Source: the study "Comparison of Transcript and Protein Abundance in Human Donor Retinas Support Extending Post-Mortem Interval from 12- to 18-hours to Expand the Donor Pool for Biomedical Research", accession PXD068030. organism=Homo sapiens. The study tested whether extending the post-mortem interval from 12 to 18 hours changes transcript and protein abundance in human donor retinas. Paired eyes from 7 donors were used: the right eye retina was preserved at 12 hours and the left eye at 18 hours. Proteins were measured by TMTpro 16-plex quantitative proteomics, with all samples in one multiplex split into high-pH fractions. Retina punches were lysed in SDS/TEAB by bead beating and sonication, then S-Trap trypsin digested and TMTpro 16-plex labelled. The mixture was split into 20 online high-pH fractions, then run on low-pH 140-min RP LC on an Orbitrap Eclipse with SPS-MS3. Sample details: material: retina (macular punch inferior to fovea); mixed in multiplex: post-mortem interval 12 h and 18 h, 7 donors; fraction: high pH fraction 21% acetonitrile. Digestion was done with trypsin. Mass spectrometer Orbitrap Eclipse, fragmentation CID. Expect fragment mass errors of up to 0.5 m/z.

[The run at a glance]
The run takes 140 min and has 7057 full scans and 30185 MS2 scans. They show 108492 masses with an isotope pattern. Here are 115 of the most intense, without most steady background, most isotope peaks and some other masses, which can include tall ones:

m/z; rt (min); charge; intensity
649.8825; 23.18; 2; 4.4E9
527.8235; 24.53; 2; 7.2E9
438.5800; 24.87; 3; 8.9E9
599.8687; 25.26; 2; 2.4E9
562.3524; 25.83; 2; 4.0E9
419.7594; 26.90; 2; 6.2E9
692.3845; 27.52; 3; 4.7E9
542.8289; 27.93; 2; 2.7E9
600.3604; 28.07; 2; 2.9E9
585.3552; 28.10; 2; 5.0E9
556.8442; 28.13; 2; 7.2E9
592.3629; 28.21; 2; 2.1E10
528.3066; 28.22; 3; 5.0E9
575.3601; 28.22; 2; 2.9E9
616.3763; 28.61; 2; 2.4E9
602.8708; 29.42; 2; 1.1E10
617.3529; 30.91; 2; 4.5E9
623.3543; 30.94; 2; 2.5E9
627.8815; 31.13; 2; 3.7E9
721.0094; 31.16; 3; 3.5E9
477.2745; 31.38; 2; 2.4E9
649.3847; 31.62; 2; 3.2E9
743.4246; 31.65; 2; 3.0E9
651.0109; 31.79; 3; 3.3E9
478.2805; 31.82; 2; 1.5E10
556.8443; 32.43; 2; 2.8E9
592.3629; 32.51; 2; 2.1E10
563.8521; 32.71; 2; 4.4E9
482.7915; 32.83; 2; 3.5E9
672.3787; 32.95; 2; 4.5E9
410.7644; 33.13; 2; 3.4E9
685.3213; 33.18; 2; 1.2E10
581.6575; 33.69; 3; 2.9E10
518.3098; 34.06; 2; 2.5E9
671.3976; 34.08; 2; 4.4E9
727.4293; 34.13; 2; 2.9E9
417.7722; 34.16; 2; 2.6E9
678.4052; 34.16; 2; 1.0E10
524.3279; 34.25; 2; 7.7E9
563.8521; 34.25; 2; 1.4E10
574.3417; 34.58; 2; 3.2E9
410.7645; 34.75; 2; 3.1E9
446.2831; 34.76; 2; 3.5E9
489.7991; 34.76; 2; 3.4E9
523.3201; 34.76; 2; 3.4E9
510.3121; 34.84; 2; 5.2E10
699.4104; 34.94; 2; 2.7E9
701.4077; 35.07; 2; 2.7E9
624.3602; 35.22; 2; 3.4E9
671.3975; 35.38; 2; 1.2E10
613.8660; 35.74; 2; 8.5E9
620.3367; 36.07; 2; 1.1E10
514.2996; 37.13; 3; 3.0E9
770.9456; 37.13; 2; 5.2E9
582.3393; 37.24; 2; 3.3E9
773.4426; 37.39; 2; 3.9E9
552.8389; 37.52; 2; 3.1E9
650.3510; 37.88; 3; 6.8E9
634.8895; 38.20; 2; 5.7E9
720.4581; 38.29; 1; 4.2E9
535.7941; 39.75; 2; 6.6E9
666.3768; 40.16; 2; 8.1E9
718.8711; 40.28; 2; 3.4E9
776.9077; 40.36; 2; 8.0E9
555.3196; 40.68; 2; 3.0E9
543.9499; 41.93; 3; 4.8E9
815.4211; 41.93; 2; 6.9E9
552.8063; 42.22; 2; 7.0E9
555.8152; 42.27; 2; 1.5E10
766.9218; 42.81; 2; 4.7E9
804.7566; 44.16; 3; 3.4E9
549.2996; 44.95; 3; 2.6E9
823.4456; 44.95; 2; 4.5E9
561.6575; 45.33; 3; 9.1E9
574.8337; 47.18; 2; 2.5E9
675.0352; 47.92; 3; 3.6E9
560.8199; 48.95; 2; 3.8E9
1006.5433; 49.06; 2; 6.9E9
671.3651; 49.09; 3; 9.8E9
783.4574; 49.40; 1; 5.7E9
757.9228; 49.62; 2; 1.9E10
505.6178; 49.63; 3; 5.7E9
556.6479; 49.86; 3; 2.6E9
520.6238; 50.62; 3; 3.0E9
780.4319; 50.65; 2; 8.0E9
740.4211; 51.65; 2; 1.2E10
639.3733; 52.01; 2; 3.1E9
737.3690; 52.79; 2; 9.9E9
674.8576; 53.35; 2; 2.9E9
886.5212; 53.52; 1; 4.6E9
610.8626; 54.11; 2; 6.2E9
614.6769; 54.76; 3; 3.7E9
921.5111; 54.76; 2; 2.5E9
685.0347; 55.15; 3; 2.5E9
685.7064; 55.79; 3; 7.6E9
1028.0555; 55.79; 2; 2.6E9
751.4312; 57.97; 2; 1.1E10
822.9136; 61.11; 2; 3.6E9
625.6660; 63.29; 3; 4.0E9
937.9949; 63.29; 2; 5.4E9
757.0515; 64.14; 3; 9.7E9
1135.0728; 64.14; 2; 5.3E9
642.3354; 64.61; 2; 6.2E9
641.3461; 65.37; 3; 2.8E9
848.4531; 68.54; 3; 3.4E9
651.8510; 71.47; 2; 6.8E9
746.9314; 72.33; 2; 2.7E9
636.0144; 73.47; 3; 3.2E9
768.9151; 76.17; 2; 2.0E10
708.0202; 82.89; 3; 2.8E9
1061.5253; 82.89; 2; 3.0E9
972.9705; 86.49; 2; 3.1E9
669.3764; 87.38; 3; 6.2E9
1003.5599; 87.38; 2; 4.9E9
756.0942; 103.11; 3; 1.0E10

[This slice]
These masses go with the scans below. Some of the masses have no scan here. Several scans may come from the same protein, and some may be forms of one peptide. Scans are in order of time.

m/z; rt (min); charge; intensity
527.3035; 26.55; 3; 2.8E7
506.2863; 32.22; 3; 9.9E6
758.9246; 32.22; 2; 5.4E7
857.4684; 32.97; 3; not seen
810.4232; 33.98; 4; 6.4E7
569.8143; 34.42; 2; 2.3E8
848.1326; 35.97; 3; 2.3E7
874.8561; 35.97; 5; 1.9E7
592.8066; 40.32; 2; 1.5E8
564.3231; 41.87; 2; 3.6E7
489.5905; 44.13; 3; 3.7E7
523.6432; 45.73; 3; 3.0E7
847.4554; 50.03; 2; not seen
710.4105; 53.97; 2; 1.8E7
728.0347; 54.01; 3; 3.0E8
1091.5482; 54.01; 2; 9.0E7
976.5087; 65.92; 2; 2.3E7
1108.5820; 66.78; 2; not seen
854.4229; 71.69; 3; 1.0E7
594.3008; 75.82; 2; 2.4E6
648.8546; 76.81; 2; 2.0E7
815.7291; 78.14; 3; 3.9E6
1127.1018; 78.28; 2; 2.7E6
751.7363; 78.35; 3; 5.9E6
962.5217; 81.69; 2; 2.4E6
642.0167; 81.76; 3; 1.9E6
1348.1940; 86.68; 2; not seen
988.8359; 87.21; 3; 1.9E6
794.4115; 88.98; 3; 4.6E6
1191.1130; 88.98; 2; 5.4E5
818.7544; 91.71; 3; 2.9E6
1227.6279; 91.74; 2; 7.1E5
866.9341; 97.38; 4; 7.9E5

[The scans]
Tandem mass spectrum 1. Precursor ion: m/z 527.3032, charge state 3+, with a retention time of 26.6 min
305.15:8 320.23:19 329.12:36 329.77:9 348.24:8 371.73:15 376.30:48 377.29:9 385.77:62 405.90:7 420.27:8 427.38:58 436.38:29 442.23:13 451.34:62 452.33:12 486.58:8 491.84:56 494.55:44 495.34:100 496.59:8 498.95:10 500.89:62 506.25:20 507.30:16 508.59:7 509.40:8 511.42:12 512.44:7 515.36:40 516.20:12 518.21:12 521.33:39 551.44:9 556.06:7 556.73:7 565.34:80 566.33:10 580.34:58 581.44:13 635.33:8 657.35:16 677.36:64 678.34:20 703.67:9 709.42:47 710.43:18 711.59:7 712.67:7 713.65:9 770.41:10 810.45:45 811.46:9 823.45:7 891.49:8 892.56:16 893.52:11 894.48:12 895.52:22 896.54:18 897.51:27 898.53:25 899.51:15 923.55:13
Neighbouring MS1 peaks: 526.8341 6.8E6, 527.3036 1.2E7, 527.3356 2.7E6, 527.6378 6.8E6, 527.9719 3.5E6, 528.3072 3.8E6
Call: [TMTpro]-HSQLTEEK[TMTpro] 99%
Peaks accounted for: b3^2+ = 329.12 | b4^2+ = 385.77 | y4^2+ = 405.90 | b5^2+ = 436.38 | b1 = 442.23 | y1 = 451.34 | y1 isotope = 452.33 | b6^2+ = 500.89 | parent-H2O^3+ = 521.33 | b7^2+ = 565.34 | y2 = 580.34 | y2 isotope = 581.44 | b3 = 657.35 | y3 = 709.42 | y3 isotope = 710.43 | b4 = 770.41 | y4 = 810.45 | y4 isotope = 811.46 | y5 = 923.55

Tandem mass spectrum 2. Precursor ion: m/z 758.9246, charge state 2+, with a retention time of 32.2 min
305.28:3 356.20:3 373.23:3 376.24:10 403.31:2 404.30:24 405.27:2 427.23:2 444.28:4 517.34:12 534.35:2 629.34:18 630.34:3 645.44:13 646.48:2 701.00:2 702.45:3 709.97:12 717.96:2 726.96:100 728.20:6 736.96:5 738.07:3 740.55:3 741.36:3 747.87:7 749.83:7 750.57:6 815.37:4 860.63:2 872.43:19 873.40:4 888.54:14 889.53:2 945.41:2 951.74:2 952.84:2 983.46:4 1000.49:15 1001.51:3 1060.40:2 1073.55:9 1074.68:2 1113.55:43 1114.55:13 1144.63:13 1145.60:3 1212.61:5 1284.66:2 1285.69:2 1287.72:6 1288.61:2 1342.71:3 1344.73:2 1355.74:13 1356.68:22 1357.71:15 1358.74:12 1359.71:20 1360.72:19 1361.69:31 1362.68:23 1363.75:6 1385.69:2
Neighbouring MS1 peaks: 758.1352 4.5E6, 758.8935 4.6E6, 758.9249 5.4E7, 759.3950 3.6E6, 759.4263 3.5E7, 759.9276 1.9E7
Call: [TMTpro]-VLQGGEGQAPTR 99%
Peaks accounted for: y3-NH3 = 356.20 | y3 = 373.23 | a1 = 376.24 | b1 = 404.30 | b1 isotope = 405.27 | y4-NH3 = 427.23 | y4 = 444.28 | b2 = 517.34 | y6 = 629.34 | y6 isotope = 630.34 | b3 = 645.44 | b3 isotope = 646.48 | b4 = 702.45 | y8 = 815.37 | y9 = 872.43 | y9 isotope = 873.40 | b6 = 888.54 | b6 isotope = 889.53 | y10-NH3 = 983.46 | y10 = 1000.49 | y10 isotope = 1001.51 | b8 = 1073.55 | b8 isotope = 1074.68 | y11 = 1113.55 | y11 isotope = 1114.55 | b9 = 1144.63 | b9 isotope = 1145.60 | b11 = 1342.71

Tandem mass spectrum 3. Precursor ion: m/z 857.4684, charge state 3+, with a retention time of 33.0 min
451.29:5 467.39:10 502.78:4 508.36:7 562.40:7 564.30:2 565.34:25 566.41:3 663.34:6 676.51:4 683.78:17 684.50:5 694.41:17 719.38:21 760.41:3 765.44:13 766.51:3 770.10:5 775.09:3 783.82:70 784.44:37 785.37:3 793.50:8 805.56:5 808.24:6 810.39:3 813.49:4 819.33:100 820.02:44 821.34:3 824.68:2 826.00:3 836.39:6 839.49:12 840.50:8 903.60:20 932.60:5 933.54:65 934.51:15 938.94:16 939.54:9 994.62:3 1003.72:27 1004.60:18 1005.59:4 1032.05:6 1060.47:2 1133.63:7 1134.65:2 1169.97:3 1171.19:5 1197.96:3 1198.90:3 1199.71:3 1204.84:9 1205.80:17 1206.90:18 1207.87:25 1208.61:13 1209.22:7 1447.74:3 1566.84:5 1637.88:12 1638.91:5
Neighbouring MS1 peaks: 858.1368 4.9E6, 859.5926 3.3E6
Call: [TMTpro]-K[TMTpro]EAGEGGEAEAPAAEGGK[TMTpro] 99%
Peaks accounted for: y1 = 451.29 | y7^2+ = 467.39 | y8^2+ = 502.78 | y2 = 508.36 | b5^2+ = 562.40 | y3 = 565.34 | y3 isotope = 566.41 | b8^2+ = 683.78 | y4 = 694.41 | b9^2+ = 719.38 | y5 = 765.44 | y5 isotope = 766.51 | b10^2+ = 783.82 | b11^2+ = 819.33 | y6 = 836.39 | b13^2+ = 903.60 | y7 = 933.54 | y7 isotope = 934.51 | b14^2+ = 938.94 | b4 = 994.62 | b15^2+ = 1003.72 | y8 = 1004.60 | y8 isotope = 1005.59 | b16^2+ = 1032.05 | b17^2+ = 1060.47 | y9 = 1133.63 | y9 isotope = 1134.65 | y10 = 1204.84 | y13 = 1447.74 | b10 = 1566.84 | b11 = 1637.88 | b11 isotope = 1638.91

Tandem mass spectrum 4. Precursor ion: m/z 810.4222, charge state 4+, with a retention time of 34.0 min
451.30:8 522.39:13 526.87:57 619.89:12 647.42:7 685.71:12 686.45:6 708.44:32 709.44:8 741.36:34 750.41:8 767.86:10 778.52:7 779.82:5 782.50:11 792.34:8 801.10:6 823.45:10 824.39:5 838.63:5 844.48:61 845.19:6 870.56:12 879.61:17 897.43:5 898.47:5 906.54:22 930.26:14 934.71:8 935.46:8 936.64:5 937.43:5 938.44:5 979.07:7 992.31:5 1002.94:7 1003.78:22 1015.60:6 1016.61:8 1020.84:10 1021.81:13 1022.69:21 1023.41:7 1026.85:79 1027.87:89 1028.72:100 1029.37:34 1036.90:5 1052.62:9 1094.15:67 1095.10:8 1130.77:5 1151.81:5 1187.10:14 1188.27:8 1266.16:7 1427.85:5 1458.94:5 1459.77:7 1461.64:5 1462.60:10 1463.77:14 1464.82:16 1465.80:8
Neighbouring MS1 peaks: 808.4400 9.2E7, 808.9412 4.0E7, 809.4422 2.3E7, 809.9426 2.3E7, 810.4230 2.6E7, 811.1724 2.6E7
Call: [TMTpro]-K[TMTpro]EADGEQDEEEK[TMTpro]DDGEAK[TMTpro] 99%
Peaks accounted for: y1 = 451.30 | y2 = 522.39 | b4^2+ = 526.87 | b6^2+ = 619.89 | y4 = 708.44 | b8^2+ = 741.36 | y8^2+ = 750.41 | b12^3+ = 767.86 | y5 = 823.45 | y5 isotope = 824.39 | a2 = 838.63 | b14^3+ = 844.48 | b10^2+ or y10-H2O^2+ = 870.56 | y10^2+ = 879.61 | b16^3+ = 906.54 | b17^3+ = 930.26 | y6 = 938.44 | b4 = 1052.62 | y14^2+ = 1094.15 | y16^2+ = 1187.10 | b14^2+ = 1266.16 | b8-H2O = 1463.77 | b8-NH3 = 1464.82 | b8-NH3 isotope = 1465.80

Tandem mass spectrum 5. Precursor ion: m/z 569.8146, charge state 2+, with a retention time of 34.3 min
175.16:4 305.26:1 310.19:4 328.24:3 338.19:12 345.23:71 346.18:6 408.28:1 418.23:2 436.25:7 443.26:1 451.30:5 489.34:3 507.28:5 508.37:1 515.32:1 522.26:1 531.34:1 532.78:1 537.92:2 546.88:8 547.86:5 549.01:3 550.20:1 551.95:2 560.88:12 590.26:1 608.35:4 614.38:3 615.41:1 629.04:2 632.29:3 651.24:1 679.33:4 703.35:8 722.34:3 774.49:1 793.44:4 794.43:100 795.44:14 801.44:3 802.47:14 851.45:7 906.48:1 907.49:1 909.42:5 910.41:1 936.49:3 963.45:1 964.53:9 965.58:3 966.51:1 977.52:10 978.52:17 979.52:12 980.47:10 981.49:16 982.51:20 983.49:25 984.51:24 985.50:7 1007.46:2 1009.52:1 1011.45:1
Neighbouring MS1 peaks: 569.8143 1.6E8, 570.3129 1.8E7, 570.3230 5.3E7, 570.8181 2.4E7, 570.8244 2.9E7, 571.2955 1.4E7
Call: [TMTpro]-MATADGLR 99%
Peaks accounted for: y1 = 175.16 | y3-NH3 = 328.24 | y3 = 345.23 | b1 = 436.25 | b2-H2O = 489.34 | b2 = 507.28 | b2 isotope = 508.37 | parent-H2O^2+ = 560.88 | b3 = 608.35 | y6-H2O = 614.38 | y6 = 632.29 | b4 = 679.33 | y7 = 703.35 | b5 = 794.43 | b5 isotope = 795.44 | b6 = 851.45 | a7 = 936.49 | b7 = 964.53 | b7 isotope = 965.58

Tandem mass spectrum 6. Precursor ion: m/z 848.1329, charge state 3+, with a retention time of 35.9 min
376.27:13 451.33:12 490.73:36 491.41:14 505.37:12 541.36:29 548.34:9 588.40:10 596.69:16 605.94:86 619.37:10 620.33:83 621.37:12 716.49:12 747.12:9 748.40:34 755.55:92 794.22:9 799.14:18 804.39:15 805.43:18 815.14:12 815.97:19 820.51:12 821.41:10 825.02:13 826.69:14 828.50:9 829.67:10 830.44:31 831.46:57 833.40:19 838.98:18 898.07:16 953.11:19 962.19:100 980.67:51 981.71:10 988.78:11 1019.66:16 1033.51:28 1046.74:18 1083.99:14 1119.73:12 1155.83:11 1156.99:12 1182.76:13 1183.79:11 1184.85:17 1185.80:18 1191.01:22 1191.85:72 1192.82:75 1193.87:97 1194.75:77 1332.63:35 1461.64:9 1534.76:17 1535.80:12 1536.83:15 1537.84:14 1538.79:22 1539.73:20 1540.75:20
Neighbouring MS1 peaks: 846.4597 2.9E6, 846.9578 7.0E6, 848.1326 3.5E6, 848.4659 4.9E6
Call: [TMTpro]-AEDGATPSPSN[Deamidated]ETPK[TMTpro]K[TMTpro] 98%
Peaks accounted for: b1 = 376.27 | y1 = 451.33 | b2 = 505.37 | y4^2+ = 541.36 | y5^2+ = 605.94 | b3 = 620.33 | b3 isotope = 621.37 | b5 = 748.40 | y8^2+ = 755.55 | y9^2+ = 799.14 | b14^2+ = 830.44 | b6-H2O = 831.46 | y11^2+ = 898.07 | y13-H2O^2+ = 953.11 | y13^2+ = 962.19 | y3 = 980.67 | y3 isotope = 981.71 | y14^2+ = 1019.66 | b8 = 1033.51 | b15^2+ = 1046.74 | y15^2+ = 1083.99 | b11 = 1332.63 | b12 = 1461.64

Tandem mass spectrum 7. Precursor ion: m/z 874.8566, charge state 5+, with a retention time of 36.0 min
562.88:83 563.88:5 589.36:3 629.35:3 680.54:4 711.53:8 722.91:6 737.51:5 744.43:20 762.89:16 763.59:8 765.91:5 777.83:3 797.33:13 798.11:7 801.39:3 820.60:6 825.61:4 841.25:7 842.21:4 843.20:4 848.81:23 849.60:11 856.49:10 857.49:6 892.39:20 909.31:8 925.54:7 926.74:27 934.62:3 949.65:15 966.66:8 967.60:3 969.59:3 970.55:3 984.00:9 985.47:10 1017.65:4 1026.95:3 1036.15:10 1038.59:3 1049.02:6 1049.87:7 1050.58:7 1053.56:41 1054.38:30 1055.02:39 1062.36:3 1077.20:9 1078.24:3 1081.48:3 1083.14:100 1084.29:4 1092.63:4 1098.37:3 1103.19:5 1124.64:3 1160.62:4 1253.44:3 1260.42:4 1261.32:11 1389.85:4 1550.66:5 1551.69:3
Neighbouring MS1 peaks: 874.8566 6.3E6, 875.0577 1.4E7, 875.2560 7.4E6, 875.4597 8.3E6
Call: [TMTpro]-QGSK[TMTpro]DPAEGDGAQPEETPRDGDK[TMTpro]PEETQGK[TMTpro] 90%
Peaks accounted for: b5^2+ = 562.88 | b8^2+ = 711.53 | y4 = 737.51 | y8^2+ = 762.89 | b10^2+ = 797.33 | b20^3+ = 892.39 | b13^2+ = 925.54 | y20^3+ = 926.74 | b22^3+ = 949.65 | y22^3+ = 984.00 | b15^2+ = 1038.59 | y25^3+ = 1083.14 | y7 = 1092.63 | b16^2+ = 1103.19 | b5 = 1124.64 | y17^2+ = 1261.32

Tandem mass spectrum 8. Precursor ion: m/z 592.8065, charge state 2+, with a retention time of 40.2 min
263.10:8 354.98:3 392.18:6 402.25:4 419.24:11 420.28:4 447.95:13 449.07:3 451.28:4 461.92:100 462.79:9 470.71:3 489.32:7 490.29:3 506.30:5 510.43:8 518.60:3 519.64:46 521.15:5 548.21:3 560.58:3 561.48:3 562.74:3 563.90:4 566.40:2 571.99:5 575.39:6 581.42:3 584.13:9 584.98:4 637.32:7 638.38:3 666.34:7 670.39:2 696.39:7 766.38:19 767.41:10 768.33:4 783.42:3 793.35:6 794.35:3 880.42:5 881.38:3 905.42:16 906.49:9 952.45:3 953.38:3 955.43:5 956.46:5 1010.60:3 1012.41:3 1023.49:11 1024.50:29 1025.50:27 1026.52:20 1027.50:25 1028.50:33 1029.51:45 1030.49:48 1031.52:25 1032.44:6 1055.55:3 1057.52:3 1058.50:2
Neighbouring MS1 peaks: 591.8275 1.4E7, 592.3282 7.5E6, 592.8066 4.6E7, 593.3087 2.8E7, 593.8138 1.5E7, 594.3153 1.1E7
Call: [TMTpro]-SGGMERPF 99%
Peaks accounted for: y2 = 263.10 | b1 = 392.18 | y3-NH3 = 402.25 | y3 = 419.24 | y3 isotope = 420.28 | b6^2+ = 461.92 | b3 = 506.30 | b7^2+ = 510.43 | y4 = 548.21 | parent-H2O^2+ = 584.13 | b4 = 637.32 | b4 isotope = 638.38 | b5 = 766.38 | b5 isotope = 767.41 | y7 = 793.35 | y7 isotope = 794.35 | b6-NH3 = 905.42 | b6-NH3 isotope = 906.49

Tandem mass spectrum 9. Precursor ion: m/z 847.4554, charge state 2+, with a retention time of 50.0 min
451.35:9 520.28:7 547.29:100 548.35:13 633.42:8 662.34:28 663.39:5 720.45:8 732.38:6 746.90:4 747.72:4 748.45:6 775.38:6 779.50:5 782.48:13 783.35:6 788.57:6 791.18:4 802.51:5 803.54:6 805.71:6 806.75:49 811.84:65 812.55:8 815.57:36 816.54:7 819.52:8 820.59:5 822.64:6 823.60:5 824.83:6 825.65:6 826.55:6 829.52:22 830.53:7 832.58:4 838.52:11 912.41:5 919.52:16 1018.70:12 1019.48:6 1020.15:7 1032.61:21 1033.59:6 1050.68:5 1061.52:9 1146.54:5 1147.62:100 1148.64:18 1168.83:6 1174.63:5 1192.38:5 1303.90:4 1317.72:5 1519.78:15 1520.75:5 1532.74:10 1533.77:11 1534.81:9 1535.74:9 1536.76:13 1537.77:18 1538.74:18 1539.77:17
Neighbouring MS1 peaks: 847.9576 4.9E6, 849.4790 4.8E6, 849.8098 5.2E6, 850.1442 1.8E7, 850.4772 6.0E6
Call: [TMTpro]-SQLSQALN[Deamidated]GLSDR 98%
Peaks accounted for: b2 = 520.28 | y5 = 547.29 | y5 isotope = 548.35 | b3 = 633.42 | y6 = 662.34 | y6 isotope = 663.39 | b4 = 720.45 | y7 = 775.38 | parent-H2O^2+ = 838.52 | b6 = 919.52 | b7 = 1032.61 | b7 isotope = 1033.59 | y10 = 1061.52 | b8 = 1147.62 | b8 isotope = 1148.64 | y11 = 1174.63 | b10 = 1317.72 | b12 = 1519.78 | b12 isotope = 1520.75

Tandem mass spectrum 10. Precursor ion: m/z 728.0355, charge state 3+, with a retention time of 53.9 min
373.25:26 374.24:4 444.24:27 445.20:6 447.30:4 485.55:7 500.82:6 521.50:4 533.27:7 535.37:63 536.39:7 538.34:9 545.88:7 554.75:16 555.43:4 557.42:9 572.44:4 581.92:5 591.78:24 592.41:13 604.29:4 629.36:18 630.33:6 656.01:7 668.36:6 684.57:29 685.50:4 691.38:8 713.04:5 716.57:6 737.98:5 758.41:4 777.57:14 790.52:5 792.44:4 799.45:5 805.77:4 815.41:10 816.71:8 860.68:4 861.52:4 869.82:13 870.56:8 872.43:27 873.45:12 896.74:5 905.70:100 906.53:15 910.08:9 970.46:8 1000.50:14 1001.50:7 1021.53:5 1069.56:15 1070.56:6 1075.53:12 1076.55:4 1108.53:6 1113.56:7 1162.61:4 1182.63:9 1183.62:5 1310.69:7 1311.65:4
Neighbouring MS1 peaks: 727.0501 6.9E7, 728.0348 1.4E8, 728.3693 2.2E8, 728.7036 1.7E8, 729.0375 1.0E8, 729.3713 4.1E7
Compared with scan 2, the neutral mass is about 665.25 Da heavier. The peaks in common include that scan's y3, y4, y6, y8, y9, y10 and y11. Moved by the same mass: that scan's b1 to 1069.56 (b7 here), b2 to 1182.63 (b8 here), b3 to 1310.69 (b9 here).
Call: [TMTpro]-EAYMGNVLQGGEGQAPTR 99%
Peaks accounted for: y3 = 373.25 | y3 isotope = 374.24 | y4 = 444.24 | y4 isotope = 445.20 | y10^2+ = 500.82 | b7^2+ = 535.37 | y11^2+ = 557.42 | y5 = 572.44 | b8^2+ = 591.78 | y6 = 629.36 | y6 isotope = 630.33 | b3 = 668.36 | b10^2+ = 684.57 | b11^2+ = 713.04 | y7 = 758.41 | b12^2+ = 777.57 | b4 = 799.45 | y8 = 815.41 | b14^2+ = 869.82 | y9 = 872.43 | y9 isotope = 873.45 | b15^2+ = 905.70 | b6 = 970.46 | y10 = 1000.50 | y10 isotope = 1001.50 | b7 = 1069.56 | b7 isotope = 1070.56 | y11 = 1113.56 | b8 = 1182.63 | b8 isotope = 1183.62 | b9 = 1310.69 | b9 isotope = 1311.65

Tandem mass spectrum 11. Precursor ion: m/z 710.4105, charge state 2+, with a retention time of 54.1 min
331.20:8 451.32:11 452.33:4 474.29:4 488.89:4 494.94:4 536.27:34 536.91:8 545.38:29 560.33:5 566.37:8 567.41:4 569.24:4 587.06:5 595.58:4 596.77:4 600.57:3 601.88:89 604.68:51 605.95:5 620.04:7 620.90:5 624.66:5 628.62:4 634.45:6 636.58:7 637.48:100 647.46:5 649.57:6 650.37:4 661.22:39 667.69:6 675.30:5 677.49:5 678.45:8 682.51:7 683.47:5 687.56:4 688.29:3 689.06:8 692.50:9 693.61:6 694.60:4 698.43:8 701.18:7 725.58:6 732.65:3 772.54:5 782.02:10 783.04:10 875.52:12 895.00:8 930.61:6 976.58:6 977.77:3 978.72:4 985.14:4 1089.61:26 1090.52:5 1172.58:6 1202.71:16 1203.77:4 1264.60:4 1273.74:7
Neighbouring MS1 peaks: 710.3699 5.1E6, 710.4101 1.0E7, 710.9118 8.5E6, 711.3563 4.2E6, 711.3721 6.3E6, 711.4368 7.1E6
Call: [TMTpro]-NAGQTVTIIAQ 90%
Peaks accounted for: y3 = 331.20 | y5 = 545.38 | a4 = 647.46 | b4 = 675.30 | b6 = 875.52 | y9 = 930.61 | b7 = 976.58 | b7 isotope = 977.77 | b8 = 1089.61 | b8 isotope = 1090.52 | b9 = 1202.71 | b9 isotope = 1203.77 | b10 = 1273.74

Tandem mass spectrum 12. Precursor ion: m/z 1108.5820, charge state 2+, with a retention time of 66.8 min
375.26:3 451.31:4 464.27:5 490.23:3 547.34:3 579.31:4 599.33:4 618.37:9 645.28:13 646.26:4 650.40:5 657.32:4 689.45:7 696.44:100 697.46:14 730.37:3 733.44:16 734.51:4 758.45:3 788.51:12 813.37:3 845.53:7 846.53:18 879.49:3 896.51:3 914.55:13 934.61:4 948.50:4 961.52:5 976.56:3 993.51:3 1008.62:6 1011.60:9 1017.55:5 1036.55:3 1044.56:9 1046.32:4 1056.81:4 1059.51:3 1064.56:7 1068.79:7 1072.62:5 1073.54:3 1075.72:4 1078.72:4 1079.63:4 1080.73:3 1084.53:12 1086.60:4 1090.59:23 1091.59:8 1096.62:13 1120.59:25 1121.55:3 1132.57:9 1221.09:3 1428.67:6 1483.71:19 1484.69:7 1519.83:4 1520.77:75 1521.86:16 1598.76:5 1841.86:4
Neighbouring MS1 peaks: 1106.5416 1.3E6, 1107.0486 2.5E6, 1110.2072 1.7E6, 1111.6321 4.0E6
Call: [TMTpro]-ELAAVC[Carbamidomethyl]GDPSTDPPLLTR 90%
Peaks accounted for: b2 = 547.34 | y5 = 599.33 | b3 = 618.37 | b4 = 689.45 | y6 = 696.44 | y6 isotope = 697.46 | b5 = 788.51 | b6 = 948.50 | y10-H2O = 1078.72 | y10-NH3 = 1079.63 | y10-NH3 isotope = 1080.73 | y10 = 1096.62 | b8 = 1120.59 | b8 isotope = 1121.55 | y13 = 1428.67 | b12 = 1520.77 | b12 isotope = 1521.86 | y15 = 1598.76

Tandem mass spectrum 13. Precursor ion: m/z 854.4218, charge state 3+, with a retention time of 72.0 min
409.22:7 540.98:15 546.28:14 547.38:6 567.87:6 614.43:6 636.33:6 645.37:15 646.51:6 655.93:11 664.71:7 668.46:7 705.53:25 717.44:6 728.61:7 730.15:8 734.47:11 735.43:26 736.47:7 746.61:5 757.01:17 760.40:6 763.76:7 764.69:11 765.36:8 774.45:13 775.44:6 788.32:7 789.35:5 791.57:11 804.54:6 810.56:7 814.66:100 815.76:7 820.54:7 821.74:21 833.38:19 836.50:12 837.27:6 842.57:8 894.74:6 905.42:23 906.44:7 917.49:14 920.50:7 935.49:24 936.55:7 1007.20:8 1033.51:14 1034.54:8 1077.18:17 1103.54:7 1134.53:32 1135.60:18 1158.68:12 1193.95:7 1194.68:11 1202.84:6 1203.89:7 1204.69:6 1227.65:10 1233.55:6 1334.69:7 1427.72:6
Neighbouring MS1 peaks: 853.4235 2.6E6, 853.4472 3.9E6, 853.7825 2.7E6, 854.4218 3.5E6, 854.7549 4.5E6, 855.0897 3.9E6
Call: [TMTpro]-EDSVLSYETVTQMEVHYAR 99%
Peaks accounted for: y3 = 409.22 | y4 = 546.28 | y4 isotope = 547.38 | y9^2+ = 567.87 | b3 = 636.33 | y5 = 645.37 | y5 isotope = 646.51 | b9-H2O^2+ = 655.93 | b10-H2O^2+ = 705.53 | b4-H2O = 717.44 | b4 = 735.43 | b4 isotope = 736.47 | b11^2+ = 765.36 | y6 = 774.45 | y6 isotope = 775.44 | y7 = 905.42 | y7 isotope = 906.44 | b6-H2O = 917.49 | b6 = 935.49 | b6 isotope = 936.55 | y17^2+ = 1007.20 | y8 = 1033.51 | y8 isotope = 1034.54 | b16^2+ = 1077.18 | y9 = 1134.53 | y9 isotope = 1135.60 | b17^2+ = 1158.68 | b8 = 1227.65 | y10 = 1233.55 | y11 = 1334.69 | b10 = 1427.72

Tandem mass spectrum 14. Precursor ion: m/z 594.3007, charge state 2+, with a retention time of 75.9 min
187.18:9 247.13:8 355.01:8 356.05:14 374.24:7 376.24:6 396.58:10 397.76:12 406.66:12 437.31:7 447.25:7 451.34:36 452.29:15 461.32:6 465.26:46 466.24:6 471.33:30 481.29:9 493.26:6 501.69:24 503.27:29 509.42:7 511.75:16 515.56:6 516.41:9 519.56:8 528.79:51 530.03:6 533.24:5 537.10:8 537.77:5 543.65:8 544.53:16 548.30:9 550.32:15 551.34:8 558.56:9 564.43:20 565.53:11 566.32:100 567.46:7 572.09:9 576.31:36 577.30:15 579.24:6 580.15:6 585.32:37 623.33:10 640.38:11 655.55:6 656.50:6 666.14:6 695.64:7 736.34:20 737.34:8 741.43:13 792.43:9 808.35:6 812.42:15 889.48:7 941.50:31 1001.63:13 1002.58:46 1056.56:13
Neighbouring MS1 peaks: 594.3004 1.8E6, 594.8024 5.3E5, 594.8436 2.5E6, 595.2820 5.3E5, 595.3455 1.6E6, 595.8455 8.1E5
Call: [TMTpro]-GMFTAEDL 99%
Peaks accounted for: y2 = 247.13 | y3 = 376.24 | y4 = 447.25 | a2 = 465.26 | b2 = 493.26 | y5 = 548.30 | parent-H2O^2+ = 585.32 | b3 = 640.38 | b4 = 741.43 | y7-H2O = 808.35 | b5 = 812.42 | b6 = 941.50 | b7 = 1056.56

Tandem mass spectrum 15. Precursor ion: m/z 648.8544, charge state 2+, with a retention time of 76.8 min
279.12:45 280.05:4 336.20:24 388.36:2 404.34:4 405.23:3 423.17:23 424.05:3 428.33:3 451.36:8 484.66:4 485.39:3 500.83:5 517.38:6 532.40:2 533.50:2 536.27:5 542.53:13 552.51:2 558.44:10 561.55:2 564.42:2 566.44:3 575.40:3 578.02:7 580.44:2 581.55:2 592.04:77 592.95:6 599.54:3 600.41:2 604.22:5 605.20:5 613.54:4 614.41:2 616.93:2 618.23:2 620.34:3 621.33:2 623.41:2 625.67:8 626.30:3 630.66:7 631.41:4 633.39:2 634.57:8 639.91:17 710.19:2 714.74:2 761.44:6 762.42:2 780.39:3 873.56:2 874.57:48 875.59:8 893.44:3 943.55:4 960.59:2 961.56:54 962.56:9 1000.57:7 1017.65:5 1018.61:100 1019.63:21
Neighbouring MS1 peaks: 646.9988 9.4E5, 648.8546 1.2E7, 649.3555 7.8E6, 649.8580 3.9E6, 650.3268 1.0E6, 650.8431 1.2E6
Call: [TMTpro]-VIEDLSGPY 99%
Peaks accounted for: y2 = 279.12 | y3 = 336.20 | b1 = 404.34 | y4 = 423.17 | y4 isotope = 424.05 | b2 = 517.38 | y5 = 536.27 | y6-H2O = 633.39 | parent-H2O^2+ = 639.91 | b4 = 761.44 | y7 = 780.39 | b5 = 874.57 | b5 isotope = 875.59 | y8 = 893.44 | b6-H2O = 943.55 | b6 = 961.56 | b6 isotope = 962.56 | b7-H2O = 1000.57 | b7 = 1018.61 | b7 isotope = 1019.63

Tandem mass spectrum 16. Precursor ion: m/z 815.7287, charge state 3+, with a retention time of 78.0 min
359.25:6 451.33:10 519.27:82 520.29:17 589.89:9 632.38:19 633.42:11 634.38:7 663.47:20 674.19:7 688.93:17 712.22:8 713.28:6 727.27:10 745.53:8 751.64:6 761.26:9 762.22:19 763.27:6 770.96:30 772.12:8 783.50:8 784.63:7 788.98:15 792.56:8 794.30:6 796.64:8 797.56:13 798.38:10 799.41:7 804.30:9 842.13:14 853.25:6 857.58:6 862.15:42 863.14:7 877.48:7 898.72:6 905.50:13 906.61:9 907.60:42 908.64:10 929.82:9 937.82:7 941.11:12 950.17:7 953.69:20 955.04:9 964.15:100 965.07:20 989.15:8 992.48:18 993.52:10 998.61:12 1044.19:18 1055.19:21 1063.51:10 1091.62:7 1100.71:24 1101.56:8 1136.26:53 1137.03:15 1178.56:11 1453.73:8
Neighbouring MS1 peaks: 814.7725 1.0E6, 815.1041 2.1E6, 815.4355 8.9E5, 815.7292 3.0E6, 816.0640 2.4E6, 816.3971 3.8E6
Call: [TMTpro]-SIQEDGEDFQSC[Carbamidomethyl]LIC[Carbamidomethyl]IAR 99%
Peaks accounted for: y3 = 359.25 | y4 = 519.27 | y4 isotope = 520.29 | b8^2+ = 589.89 | y5 = 632.38 | b9^2+ = 663.47 | b10^2+ = 727.27 | y6 = 745.53 | b11^2+ = 770.96 | b5 = 877.48 | y7 = 905.50 | y7 isotope = 906.61 | b13^2+ = 907.60 | b14-H2O^2+ = 955.04 | b14^2+ = 964.15 | y8 = 992.48 | y8 isotope = 993.52 | b15^2+ = 1044.19 | b7 = 1063.51 | b16-H2O^2+ = 1091.62 | b16^2+ = 1100.71 | b17^2+ = 1136.26 | b8 = 1178.56 | b10 = 1453.73

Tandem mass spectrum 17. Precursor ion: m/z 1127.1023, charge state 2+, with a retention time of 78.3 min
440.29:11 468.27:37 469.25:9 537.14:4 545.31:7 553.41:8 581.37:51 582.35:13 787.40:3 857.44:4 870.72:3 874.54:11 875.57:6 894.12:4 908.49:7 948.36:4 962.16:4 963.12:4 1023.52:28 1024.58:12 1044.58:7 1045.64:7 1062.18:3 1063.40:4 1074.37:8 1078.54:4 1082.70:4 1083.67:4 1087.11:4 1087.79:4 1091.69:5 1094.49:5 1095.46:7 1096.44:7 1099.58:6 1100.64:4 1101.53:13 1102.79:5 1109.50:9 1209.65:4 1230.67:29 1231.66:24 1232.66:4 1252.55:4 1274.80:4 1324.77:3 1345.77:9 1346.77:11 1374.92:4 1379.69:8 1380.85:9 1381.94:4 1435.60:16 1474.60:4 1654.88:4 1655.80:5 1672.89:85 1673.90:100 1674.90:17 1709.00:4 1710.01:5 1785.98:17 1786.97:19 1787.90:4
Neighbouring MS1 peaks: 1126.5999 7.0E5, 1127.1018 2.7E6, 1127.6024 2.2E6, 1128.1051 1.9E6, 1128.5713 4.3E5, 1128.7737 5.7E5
Call: [TMTpro]-YIPTEDVSGLSLEEQLR 99%
Peaks accounted for: a1 = 440.29 | b1 = 468.27 | b1 isotope = 469.25 | y4 = 545.31 | a2 = 553.41 | b2 = 581.37 | b2 isotope = 582.35 | y6 = 787.40 | y7-NH3 = 857.44 | y7 = 874.54 | y7 isotope = 875.57 | b5 = 908.49 | b6 = 1023.52 | b6 isotope = 1024.58 | y9 = 1044.58 | b8 = 1209.65 | y11 = 1230.67 | y11 isotope = 1231.66 | y12 = 1345.77 | b10 = 1379.69 | y13 = 1474.60 | y15-H2O = 1654.88 | y15-NH3 = 1655.80 | y15 = 1672.89 | y15 isotope = 1673.90 | b13 = 1709.00 | b13 isotope = 1710.01 | y16 = 1785.98 | y16 isotope = 1786.97

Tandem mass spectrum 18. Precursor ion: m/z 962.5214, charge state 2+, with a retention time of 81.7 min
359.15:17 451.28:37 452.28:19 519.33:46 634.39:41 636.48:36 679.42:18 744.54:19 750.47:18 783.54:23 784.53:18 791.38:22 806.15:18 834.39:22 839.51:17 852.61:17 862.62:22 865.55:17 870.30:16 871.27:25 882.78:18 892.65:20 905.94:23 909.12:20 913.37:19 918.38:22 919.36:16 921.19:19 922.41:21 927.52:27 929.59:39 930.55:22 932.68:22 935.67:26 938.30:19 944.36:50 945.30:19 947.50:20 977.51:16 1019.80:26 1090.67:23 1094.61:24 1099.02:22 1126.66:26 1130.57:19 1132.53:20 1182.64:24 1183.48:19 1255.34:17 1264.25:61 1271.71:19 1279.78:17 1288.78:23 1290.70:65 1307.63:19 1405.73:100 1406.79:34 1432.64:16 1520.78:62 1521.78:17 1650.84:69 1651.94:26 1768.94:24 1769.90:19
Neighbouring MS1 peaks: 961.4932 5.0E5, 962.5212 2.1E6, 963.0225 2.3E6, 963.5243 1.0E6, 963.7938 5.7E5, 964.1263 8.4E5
Call: [TMTpro]-VN[Deamidated]DSILFVNEVDVR 98%
Peaks accounted for: b2 = 519.33 | b3 = 634.39 | b5 = 834.39 | b6-H2O = 929.59 | b6 = 947.50 | y8 = 977.51 | y9 = 1090.67 | b7 = 1094.61 | a9 = 1279.78 | y11 = 1290.70 | b9 = 1307.63 | y12 = 1405.73 | y12 isotope = 1406.79 | y13 = 1520.78 | y13 isotope = 1521.78 | b12 = 1650.84 | b12 isotope = 1651.94

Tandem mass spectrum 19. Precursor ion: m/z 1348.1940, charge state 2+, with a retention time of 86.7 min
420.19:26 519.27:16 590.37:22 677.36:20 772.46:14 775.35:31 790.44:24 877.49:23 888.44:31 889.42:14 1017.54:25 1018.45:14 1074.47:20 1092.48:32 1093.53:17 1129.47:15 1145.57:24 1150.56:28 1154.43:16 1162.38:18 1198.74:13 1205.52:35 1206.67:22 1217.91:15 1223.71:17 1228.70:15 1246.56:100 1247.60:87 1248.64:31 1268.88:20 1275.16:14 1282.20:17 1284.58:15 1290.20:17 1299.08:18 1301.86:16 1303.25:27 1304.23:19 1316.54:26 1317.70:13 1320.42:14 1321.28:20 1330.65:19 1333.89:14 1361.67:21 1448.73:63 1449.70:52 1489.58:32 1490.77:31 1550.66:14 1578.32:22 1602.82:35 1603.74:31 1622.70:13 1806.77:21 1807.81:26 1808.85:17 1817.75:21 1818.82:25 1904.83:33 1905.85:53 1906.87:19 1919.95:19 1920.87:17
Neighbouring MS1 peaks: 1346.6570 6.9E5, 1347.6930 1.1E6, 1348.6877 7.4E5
Call: [TMTpro]-DVASLSSQLQDTQELLQEETR via the M+1 peak 99%
Peaks accounted for: b1 = 420.19 | b2 = 519.27 | b3 = 590.37 | b4 = 677.36 | b5-H2O = 772.46 | y6 = 775.35 | b5 = 790.44 | b6 = 877.49 | y7 = 888.44 | y7 isotope = 889.42 | y8 = 1017.54 | y8 isotope = 1018.45 | b8-H2O = 1074.47 | b8 = 1092.48 | b8 isotope = 1093.53 | y9 = 1145.57 | b9 = 1205.52 | b9 isotope = 1206.67 | y10 = 1246.56 | y10 isotope = 1247.60 | y11 = 1361.67 | b11 = 1448.73 | b11 isotope = 1449.70 | y12 = 1489.58 | y12 isotope = 1490.77 | y13 = 1602.82 | y13 isotope = 1603.74 | b14 = 1806.77 | b14 isotope = 1807.81 | y15 = 1817.75 | y15 isotope = 1818.82 | y16 = 1904.83 | b15 = 1919.95 | b15 isotope = 1920.87

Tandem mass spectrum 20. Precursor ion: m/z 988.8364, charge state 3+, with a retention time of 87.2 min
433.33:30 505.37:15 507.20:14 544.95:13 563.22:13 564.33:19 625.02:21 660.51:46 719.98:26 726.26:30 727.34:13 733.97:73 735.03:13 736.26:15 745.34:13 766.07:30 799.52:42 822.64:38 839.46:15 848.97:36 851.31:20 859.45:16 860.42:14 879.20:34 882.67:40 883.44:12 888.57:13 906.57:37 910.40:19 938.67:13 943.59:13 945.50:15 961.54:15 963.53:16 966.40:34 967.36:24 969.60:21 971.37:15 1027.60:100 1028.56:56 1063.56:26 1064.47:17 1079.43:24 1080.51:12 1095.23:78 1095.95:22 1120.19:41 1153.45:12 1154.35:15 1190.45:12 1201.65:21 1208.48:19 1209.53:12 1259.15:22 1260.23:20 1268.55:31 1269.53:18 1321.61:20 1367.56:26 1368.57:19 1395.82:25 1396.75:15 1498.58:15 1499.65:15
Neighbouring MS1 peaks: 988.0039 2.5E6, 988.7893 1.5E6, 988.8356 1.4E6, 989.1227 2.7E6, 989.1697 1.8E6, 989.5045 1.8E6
Call: [TMTpro]-QPPLSTVPADGYILELDDGN[Deamidated]GGQFR 85%
Peaks accounted for: b1 = 433.33 | y4 = 507.20 | y5 = 564.33 | y7 = 736.26 | b12^2+ = 766.07 | y14^2+ = 799.52 | b13^2+ = 822.64 | y8 = 851.31 | b14^2+ = 879.20 | b15^2+ = 943.59 | y9 = 966.40 | y9 isotope = 967.36 | y18^2+ = 969.60 | b7 = 1027.60 | b7 isotope = 1028.56 | y10 = 1079.43 | y10 isotope = 1080.51 | y11-H2O = 1190.45 | y11 = 1208.48 | y11 isotope = 1209.53 | y12 = 1321.61 | b24^2+ = 1395.82

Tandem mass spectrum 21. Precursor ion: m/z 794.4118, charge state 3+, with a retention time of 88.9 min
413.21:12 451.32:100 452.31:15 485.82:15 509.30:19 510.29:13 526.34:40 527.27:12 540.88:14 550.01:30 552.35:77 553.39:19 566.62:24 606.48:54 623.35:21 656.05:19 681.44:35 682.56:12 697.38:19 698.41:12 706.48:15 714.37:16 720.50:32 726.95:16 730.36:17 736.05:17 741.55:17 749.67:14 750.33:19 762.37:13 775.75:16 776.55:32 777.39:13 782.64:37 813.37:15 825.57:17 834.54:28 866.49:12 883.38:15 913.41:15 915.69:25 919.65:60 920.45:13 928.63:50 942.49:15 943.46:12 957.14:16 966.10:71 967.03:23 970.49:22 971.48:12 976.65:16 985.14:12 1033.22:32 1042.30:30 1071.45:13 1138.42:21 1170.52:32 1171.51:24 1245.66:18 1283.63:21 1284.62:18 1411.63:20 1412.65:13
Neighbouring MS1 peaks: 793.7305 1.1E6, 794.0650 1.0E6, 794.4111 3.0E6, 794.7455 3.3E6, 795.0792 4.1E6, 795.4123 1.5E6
Call: NALNIGMVEEVLQSSDETK[TMTpro] 99%
Peaks accounted for: b4 = 413.21 | y1 = 451.32 | y1 isotope = 452.31 | y6^2+ = 485.82 | b5-NH3 = 509.30 | b5 = 526.34 | b5 isotope = 527.27 | y7^2+ = 550.01 | y2 = 552.35 | y2 isotope = 553.39 | y8^2+ = 606.48 | y9^2+ = 656.05 | y3 = 681.44 | y3 isotope = 682.56 | b13-H2O^2+ or b7-NH3 = 697.38 | b13^2+ = 706.48 | b7 = 714.37 | y10^2+ = 720.50 | b14^2+ = 750.33 | b8 = 813.37 | y12-H2O^2+ = 825.57 | y12^2+ = 834.54 | y5 = 883.38 | b17^2+ = 915.69 | y14-H2O^2+ = 919.65 | y14^2+ = 928.63 | b9 = 942.49 | b18-H2O^2+ = 957.14 | b18^2+ = 966.10 | y6 = 970.49 | y6 isotope = 971.48 | y15^2+ = 985.14 | y16^2+ = 1042.30 | b10 = 1071.45 | b11 = 1170.52 | b11 isotope = 1171.51 | b12 = 1283.63 | b12 isotope = 1284.62 | b13 = 1411.63 | b13 isotope = 1412.65

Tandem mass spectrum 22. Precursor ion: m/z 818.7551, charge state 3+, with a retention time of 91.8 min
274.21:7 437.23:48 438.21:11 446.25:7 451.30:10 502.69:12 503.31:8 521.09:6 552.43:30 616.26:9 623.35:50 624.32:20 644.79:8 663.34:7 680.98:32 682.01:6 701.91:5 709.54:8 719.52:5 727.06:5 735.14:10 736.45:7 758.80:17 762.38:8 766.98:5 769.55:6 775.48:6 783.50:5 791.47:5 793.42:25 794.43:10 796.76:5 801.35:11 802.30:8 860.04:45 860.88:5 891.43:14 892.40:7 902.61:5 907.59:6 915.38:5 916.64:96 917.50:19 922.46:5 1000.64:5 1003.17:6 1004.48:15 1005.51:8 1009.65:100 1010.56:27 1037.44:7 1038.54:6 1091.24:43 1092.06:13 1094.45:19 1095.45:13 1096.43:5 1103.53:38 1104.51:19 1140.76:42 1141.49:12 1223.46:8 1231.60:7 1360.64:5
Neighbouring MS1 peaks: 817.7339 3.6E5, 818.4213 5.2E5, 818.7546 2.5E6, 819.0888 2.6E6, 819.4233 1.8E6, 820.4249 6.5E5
Call: [TMTpro]-SGDVVELVQEGDEGLWYVR 99%
Peaks accounted for: y2 = 274.21 | y3 = 437.23 | y3 isotope = 438.21 | b8^2+ = 552.43 | b9^2+ = 616.26 | y4 = 623.35 | y4 isotope = 624.32 | b4 = 663.34 | b10^2+ = 680.98 | b11^2+ = 709.54 | y5 = 736.45 | b5 = 762.38 | b12^2+ = 766.98 | y6-H2O = 775.48 | y6 = 793.42 | y6 isotope = 794.43 | b14^2+ = 860.04 | b6 = 891.43 | b6 isotope = 892.40 | b15-H2O^2+ = 907.59 | b15^2+ = 916.64 | y7 = 922.46 | b16-H2O^2+ = 1000.64 | b7 = 1004.48 | b7 isotope = 1005.51 | b16^2+ = 1009.65 | y8 = 1037.44 | y8 isotope = 1038.54 | b17^2+ = 1091.24 | y9 = 1094.45 | y9 isotope = 1095.45 | b8 = 1103.53 | b8 isotope = 1104.51 | b18^2+ = 1140.76 | y10 = 1223.46 | b9 = 1231.60 | b10 = 1360.64

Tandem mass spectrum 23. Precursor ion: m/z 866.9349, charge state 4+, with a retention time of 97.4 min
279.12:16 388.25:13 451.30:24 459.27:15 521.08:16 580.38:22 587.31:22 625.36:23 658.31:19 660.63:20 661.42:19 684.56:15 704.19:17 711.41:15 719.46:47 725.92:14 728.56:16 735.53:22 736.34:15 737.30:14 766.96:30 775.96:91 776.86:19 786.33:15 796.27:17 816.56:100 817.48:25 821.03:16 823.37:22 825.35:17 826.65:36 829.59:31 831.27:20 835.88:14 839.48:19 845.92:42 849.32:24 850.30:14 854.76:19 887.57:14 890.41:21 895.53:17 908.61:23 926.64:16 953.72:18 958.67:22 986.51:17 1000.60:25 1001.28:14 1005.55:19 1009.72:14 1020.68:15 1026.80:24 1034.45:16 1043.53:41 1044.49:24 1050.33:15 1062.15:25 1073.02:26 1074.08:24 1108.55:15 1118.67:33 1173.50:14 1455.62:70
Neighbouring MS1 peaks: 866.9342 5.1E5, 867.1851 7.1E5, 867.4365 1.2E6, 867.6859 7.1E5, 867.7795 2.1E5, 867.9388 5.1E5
Call: [TMTpro]-EAQAGETEEAETVSAMALLSVGAEQAQAAAAR 90%
Peaks accounted for: y4 = 388.25 | y5 = 459.27 | y6 = 587.31 | y7 = 658.31 | b4 = 704.19 | y15^2+ = 728.56 | b12^2+ = 775.96 | y8 = 786.33 | y17^2+ = 829.59 | b6 = 890.41 | y19^2+ = 908.61 | y10 = 986.51 | b17^2+ = 1005.55 | y11 = 1043.53 | y11 isotope = 1044.49 | b18^2+ = 1062.15 | y22^2+ = 1073.02 | y23^2+ = 1108.55 | b19^2+ = 1118.67 | y24^2+ = 1173.50 | y15 = 1455.62

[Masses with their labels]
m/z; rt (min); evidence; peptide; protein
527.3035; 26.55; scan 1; [TMTpro]-HSQLTEEK[TMTpro]; MYH11
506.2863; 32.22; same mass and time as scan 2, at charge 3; [TMTpro]-VLQGGEGQAPTR; ACAT1
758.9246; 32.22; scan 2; [TMTpro]-VLQGGEGQAPTR; ACAT1
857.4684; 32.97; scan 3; [TMTpro]-K[TMTpro]EAGEGGEAEAPAAEGGK[TMTpro]; MARCKS
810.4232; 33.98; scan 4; [TMTpro]-K[TMTpro]EADGEQDEEEK[TMTpro]DDGEAK[TMTpro]; CCAR1
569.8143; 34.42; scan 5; [TMTpro]-MATADGLR; GANAB
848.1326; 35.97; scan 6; [TMTpro]-AEDGATPSPSN[Deamidated]ETPK[TMTpro]K[TMTpro]; MARCKS
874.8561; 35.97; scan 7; [TMTpro]-QGSK[TMTpro]DPAEGDGAQPEETPRDGDK[TMTpro]PEETQGK[TMTpro]; GANAB
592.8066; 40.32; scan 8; [TMTpro]-SGGMERPF; GANAB
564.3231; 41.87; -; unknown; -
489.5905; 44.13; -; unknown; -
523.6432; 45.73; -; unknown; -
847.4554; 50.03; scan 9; [TMTpro]-SQLSQALN[Deamidated]GLSDR; TRIM9
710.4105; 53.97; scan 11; [TMTpro]-NAGQTVTIIAQ; DLG4
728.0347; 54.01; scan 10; [TMTpro]-EAYMGNVLQGGEGQAPTR; ACAT1
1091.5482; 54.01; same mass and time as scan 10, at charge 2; [TMTpro]-EAYMGNVLQGGEGQAPTR; ACAT1
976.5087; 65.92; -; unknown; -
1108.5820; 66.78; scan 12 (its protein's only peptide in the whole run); [TMTpro]-ELAAVC[Carbamidomethyl]GDPSTDPPLLTR; GTPBP3 (rests on one peptide)
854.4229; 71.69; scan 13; [TMTpro]-EDSVLSYETVTQMEVHYAR; DLG4
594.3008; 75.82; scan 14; [TMTpro]-GMFTAEDL; ATP6V1F
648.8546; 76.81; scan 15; [TMTpro]-VIEDLSGPY; DLG4
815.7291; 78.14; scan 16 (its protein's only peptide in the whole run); [TMTpro]-SIQEDGEDFQSC[Carbamidomethyl]LIC[Carbamidomethyl]IAR; NCOA1 (rests on one peptide)
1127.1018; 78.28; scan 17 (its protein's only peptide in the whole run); [TMTpro]-YIPTEDVSGLSLEEQLR; BIRC2 (rests on one peptide)
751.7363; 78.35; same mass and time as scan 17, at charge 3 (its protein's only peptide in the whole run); [TMTpro]-YIPTEDVSGLSLEEQLR; BIRC2 (rests on one peptide)
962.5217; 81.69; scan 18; [TMTpro]-VN[Deamidated]DSILFVNEVDVR; DLG4
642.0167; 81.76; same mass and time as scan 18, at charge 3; [TMTpro]-VN[Deamidated]DSILFVNEVDVR; DLG4
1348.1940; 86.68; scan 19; [TMTpro]-DVASLSSQLQDTQELLQEETR via the M+1 peak; MYH11
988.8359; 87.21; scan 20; [TMTpro]-QPPLSTVPADGYILELDDGN[Deamidated]GGQFR; TRIM9
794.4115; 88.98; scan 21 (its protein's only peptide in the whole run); NALNIGMVEEVLQSSDETK[TMTpro]; ECHDC1 (rests on one peptide)
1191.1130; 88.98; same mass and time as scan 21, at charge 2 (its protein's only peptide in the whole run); NALNIGMVEEVLQSSDETK[TMTpro]; ECHDC1 (rests on one peptide)
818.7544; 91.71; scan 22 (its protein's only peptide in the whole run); [TMTpro]-SGDVVELVQEGDEGLWYVR; MCF2L (rests on one peptide)
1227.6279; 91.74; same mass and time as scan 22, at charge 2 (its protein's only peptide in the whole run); [TMTpro]-SGDVVELVQEGDEGLWYVR; MCF2L (rests on one peptide)
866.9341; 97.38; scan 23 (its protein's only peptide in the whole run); [TMTpro]-EAQAGETEEAETVSAMALLSVGAEQAQAAAAR; HDAC5 (rests on one peptide)

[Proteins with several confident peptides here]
- Scans 1 and 19: 2 peptides of Myosin-11 (MYH11, P35749). These scans cover residues 882-889 and 1309-1329 of its 1972 residues.
- Scans 2 and 10: 2 peptides of Acetyl-CoA acetyltransferase, mitochondrial (ACAT1, P24752). These scans cover residues 88-105 of its 427 residues.
- Scans 3 and 6: 2 peptides of Myristoylated alanine-rich C-kinase substrate (MARCKS, P29966). These scans cover residues 138-153 and 176-193 of its 332 residues.
- Scans 5, 7 and 8: 3 peptides of Neutral alpha-glucosidase AB (GANAB, Q14697). These scans cover residues 188-217, 581-588 and 591-598 of its 944 residues.
- Scans 9 and 20: 2 peptides of E3 ubiquitin-protein ligase TRIM9 (TRIM9, Q9C026). These scans cover residues 275-287 and 464-488 of its 710 residues.
- Scans 11, 13, 15 and 18: 4 peptides of Disks large homolog 4 (DLG4, P78352). These scans cover residues 113-126, 381-391, 517-535 and 707-715 of its 724 residues.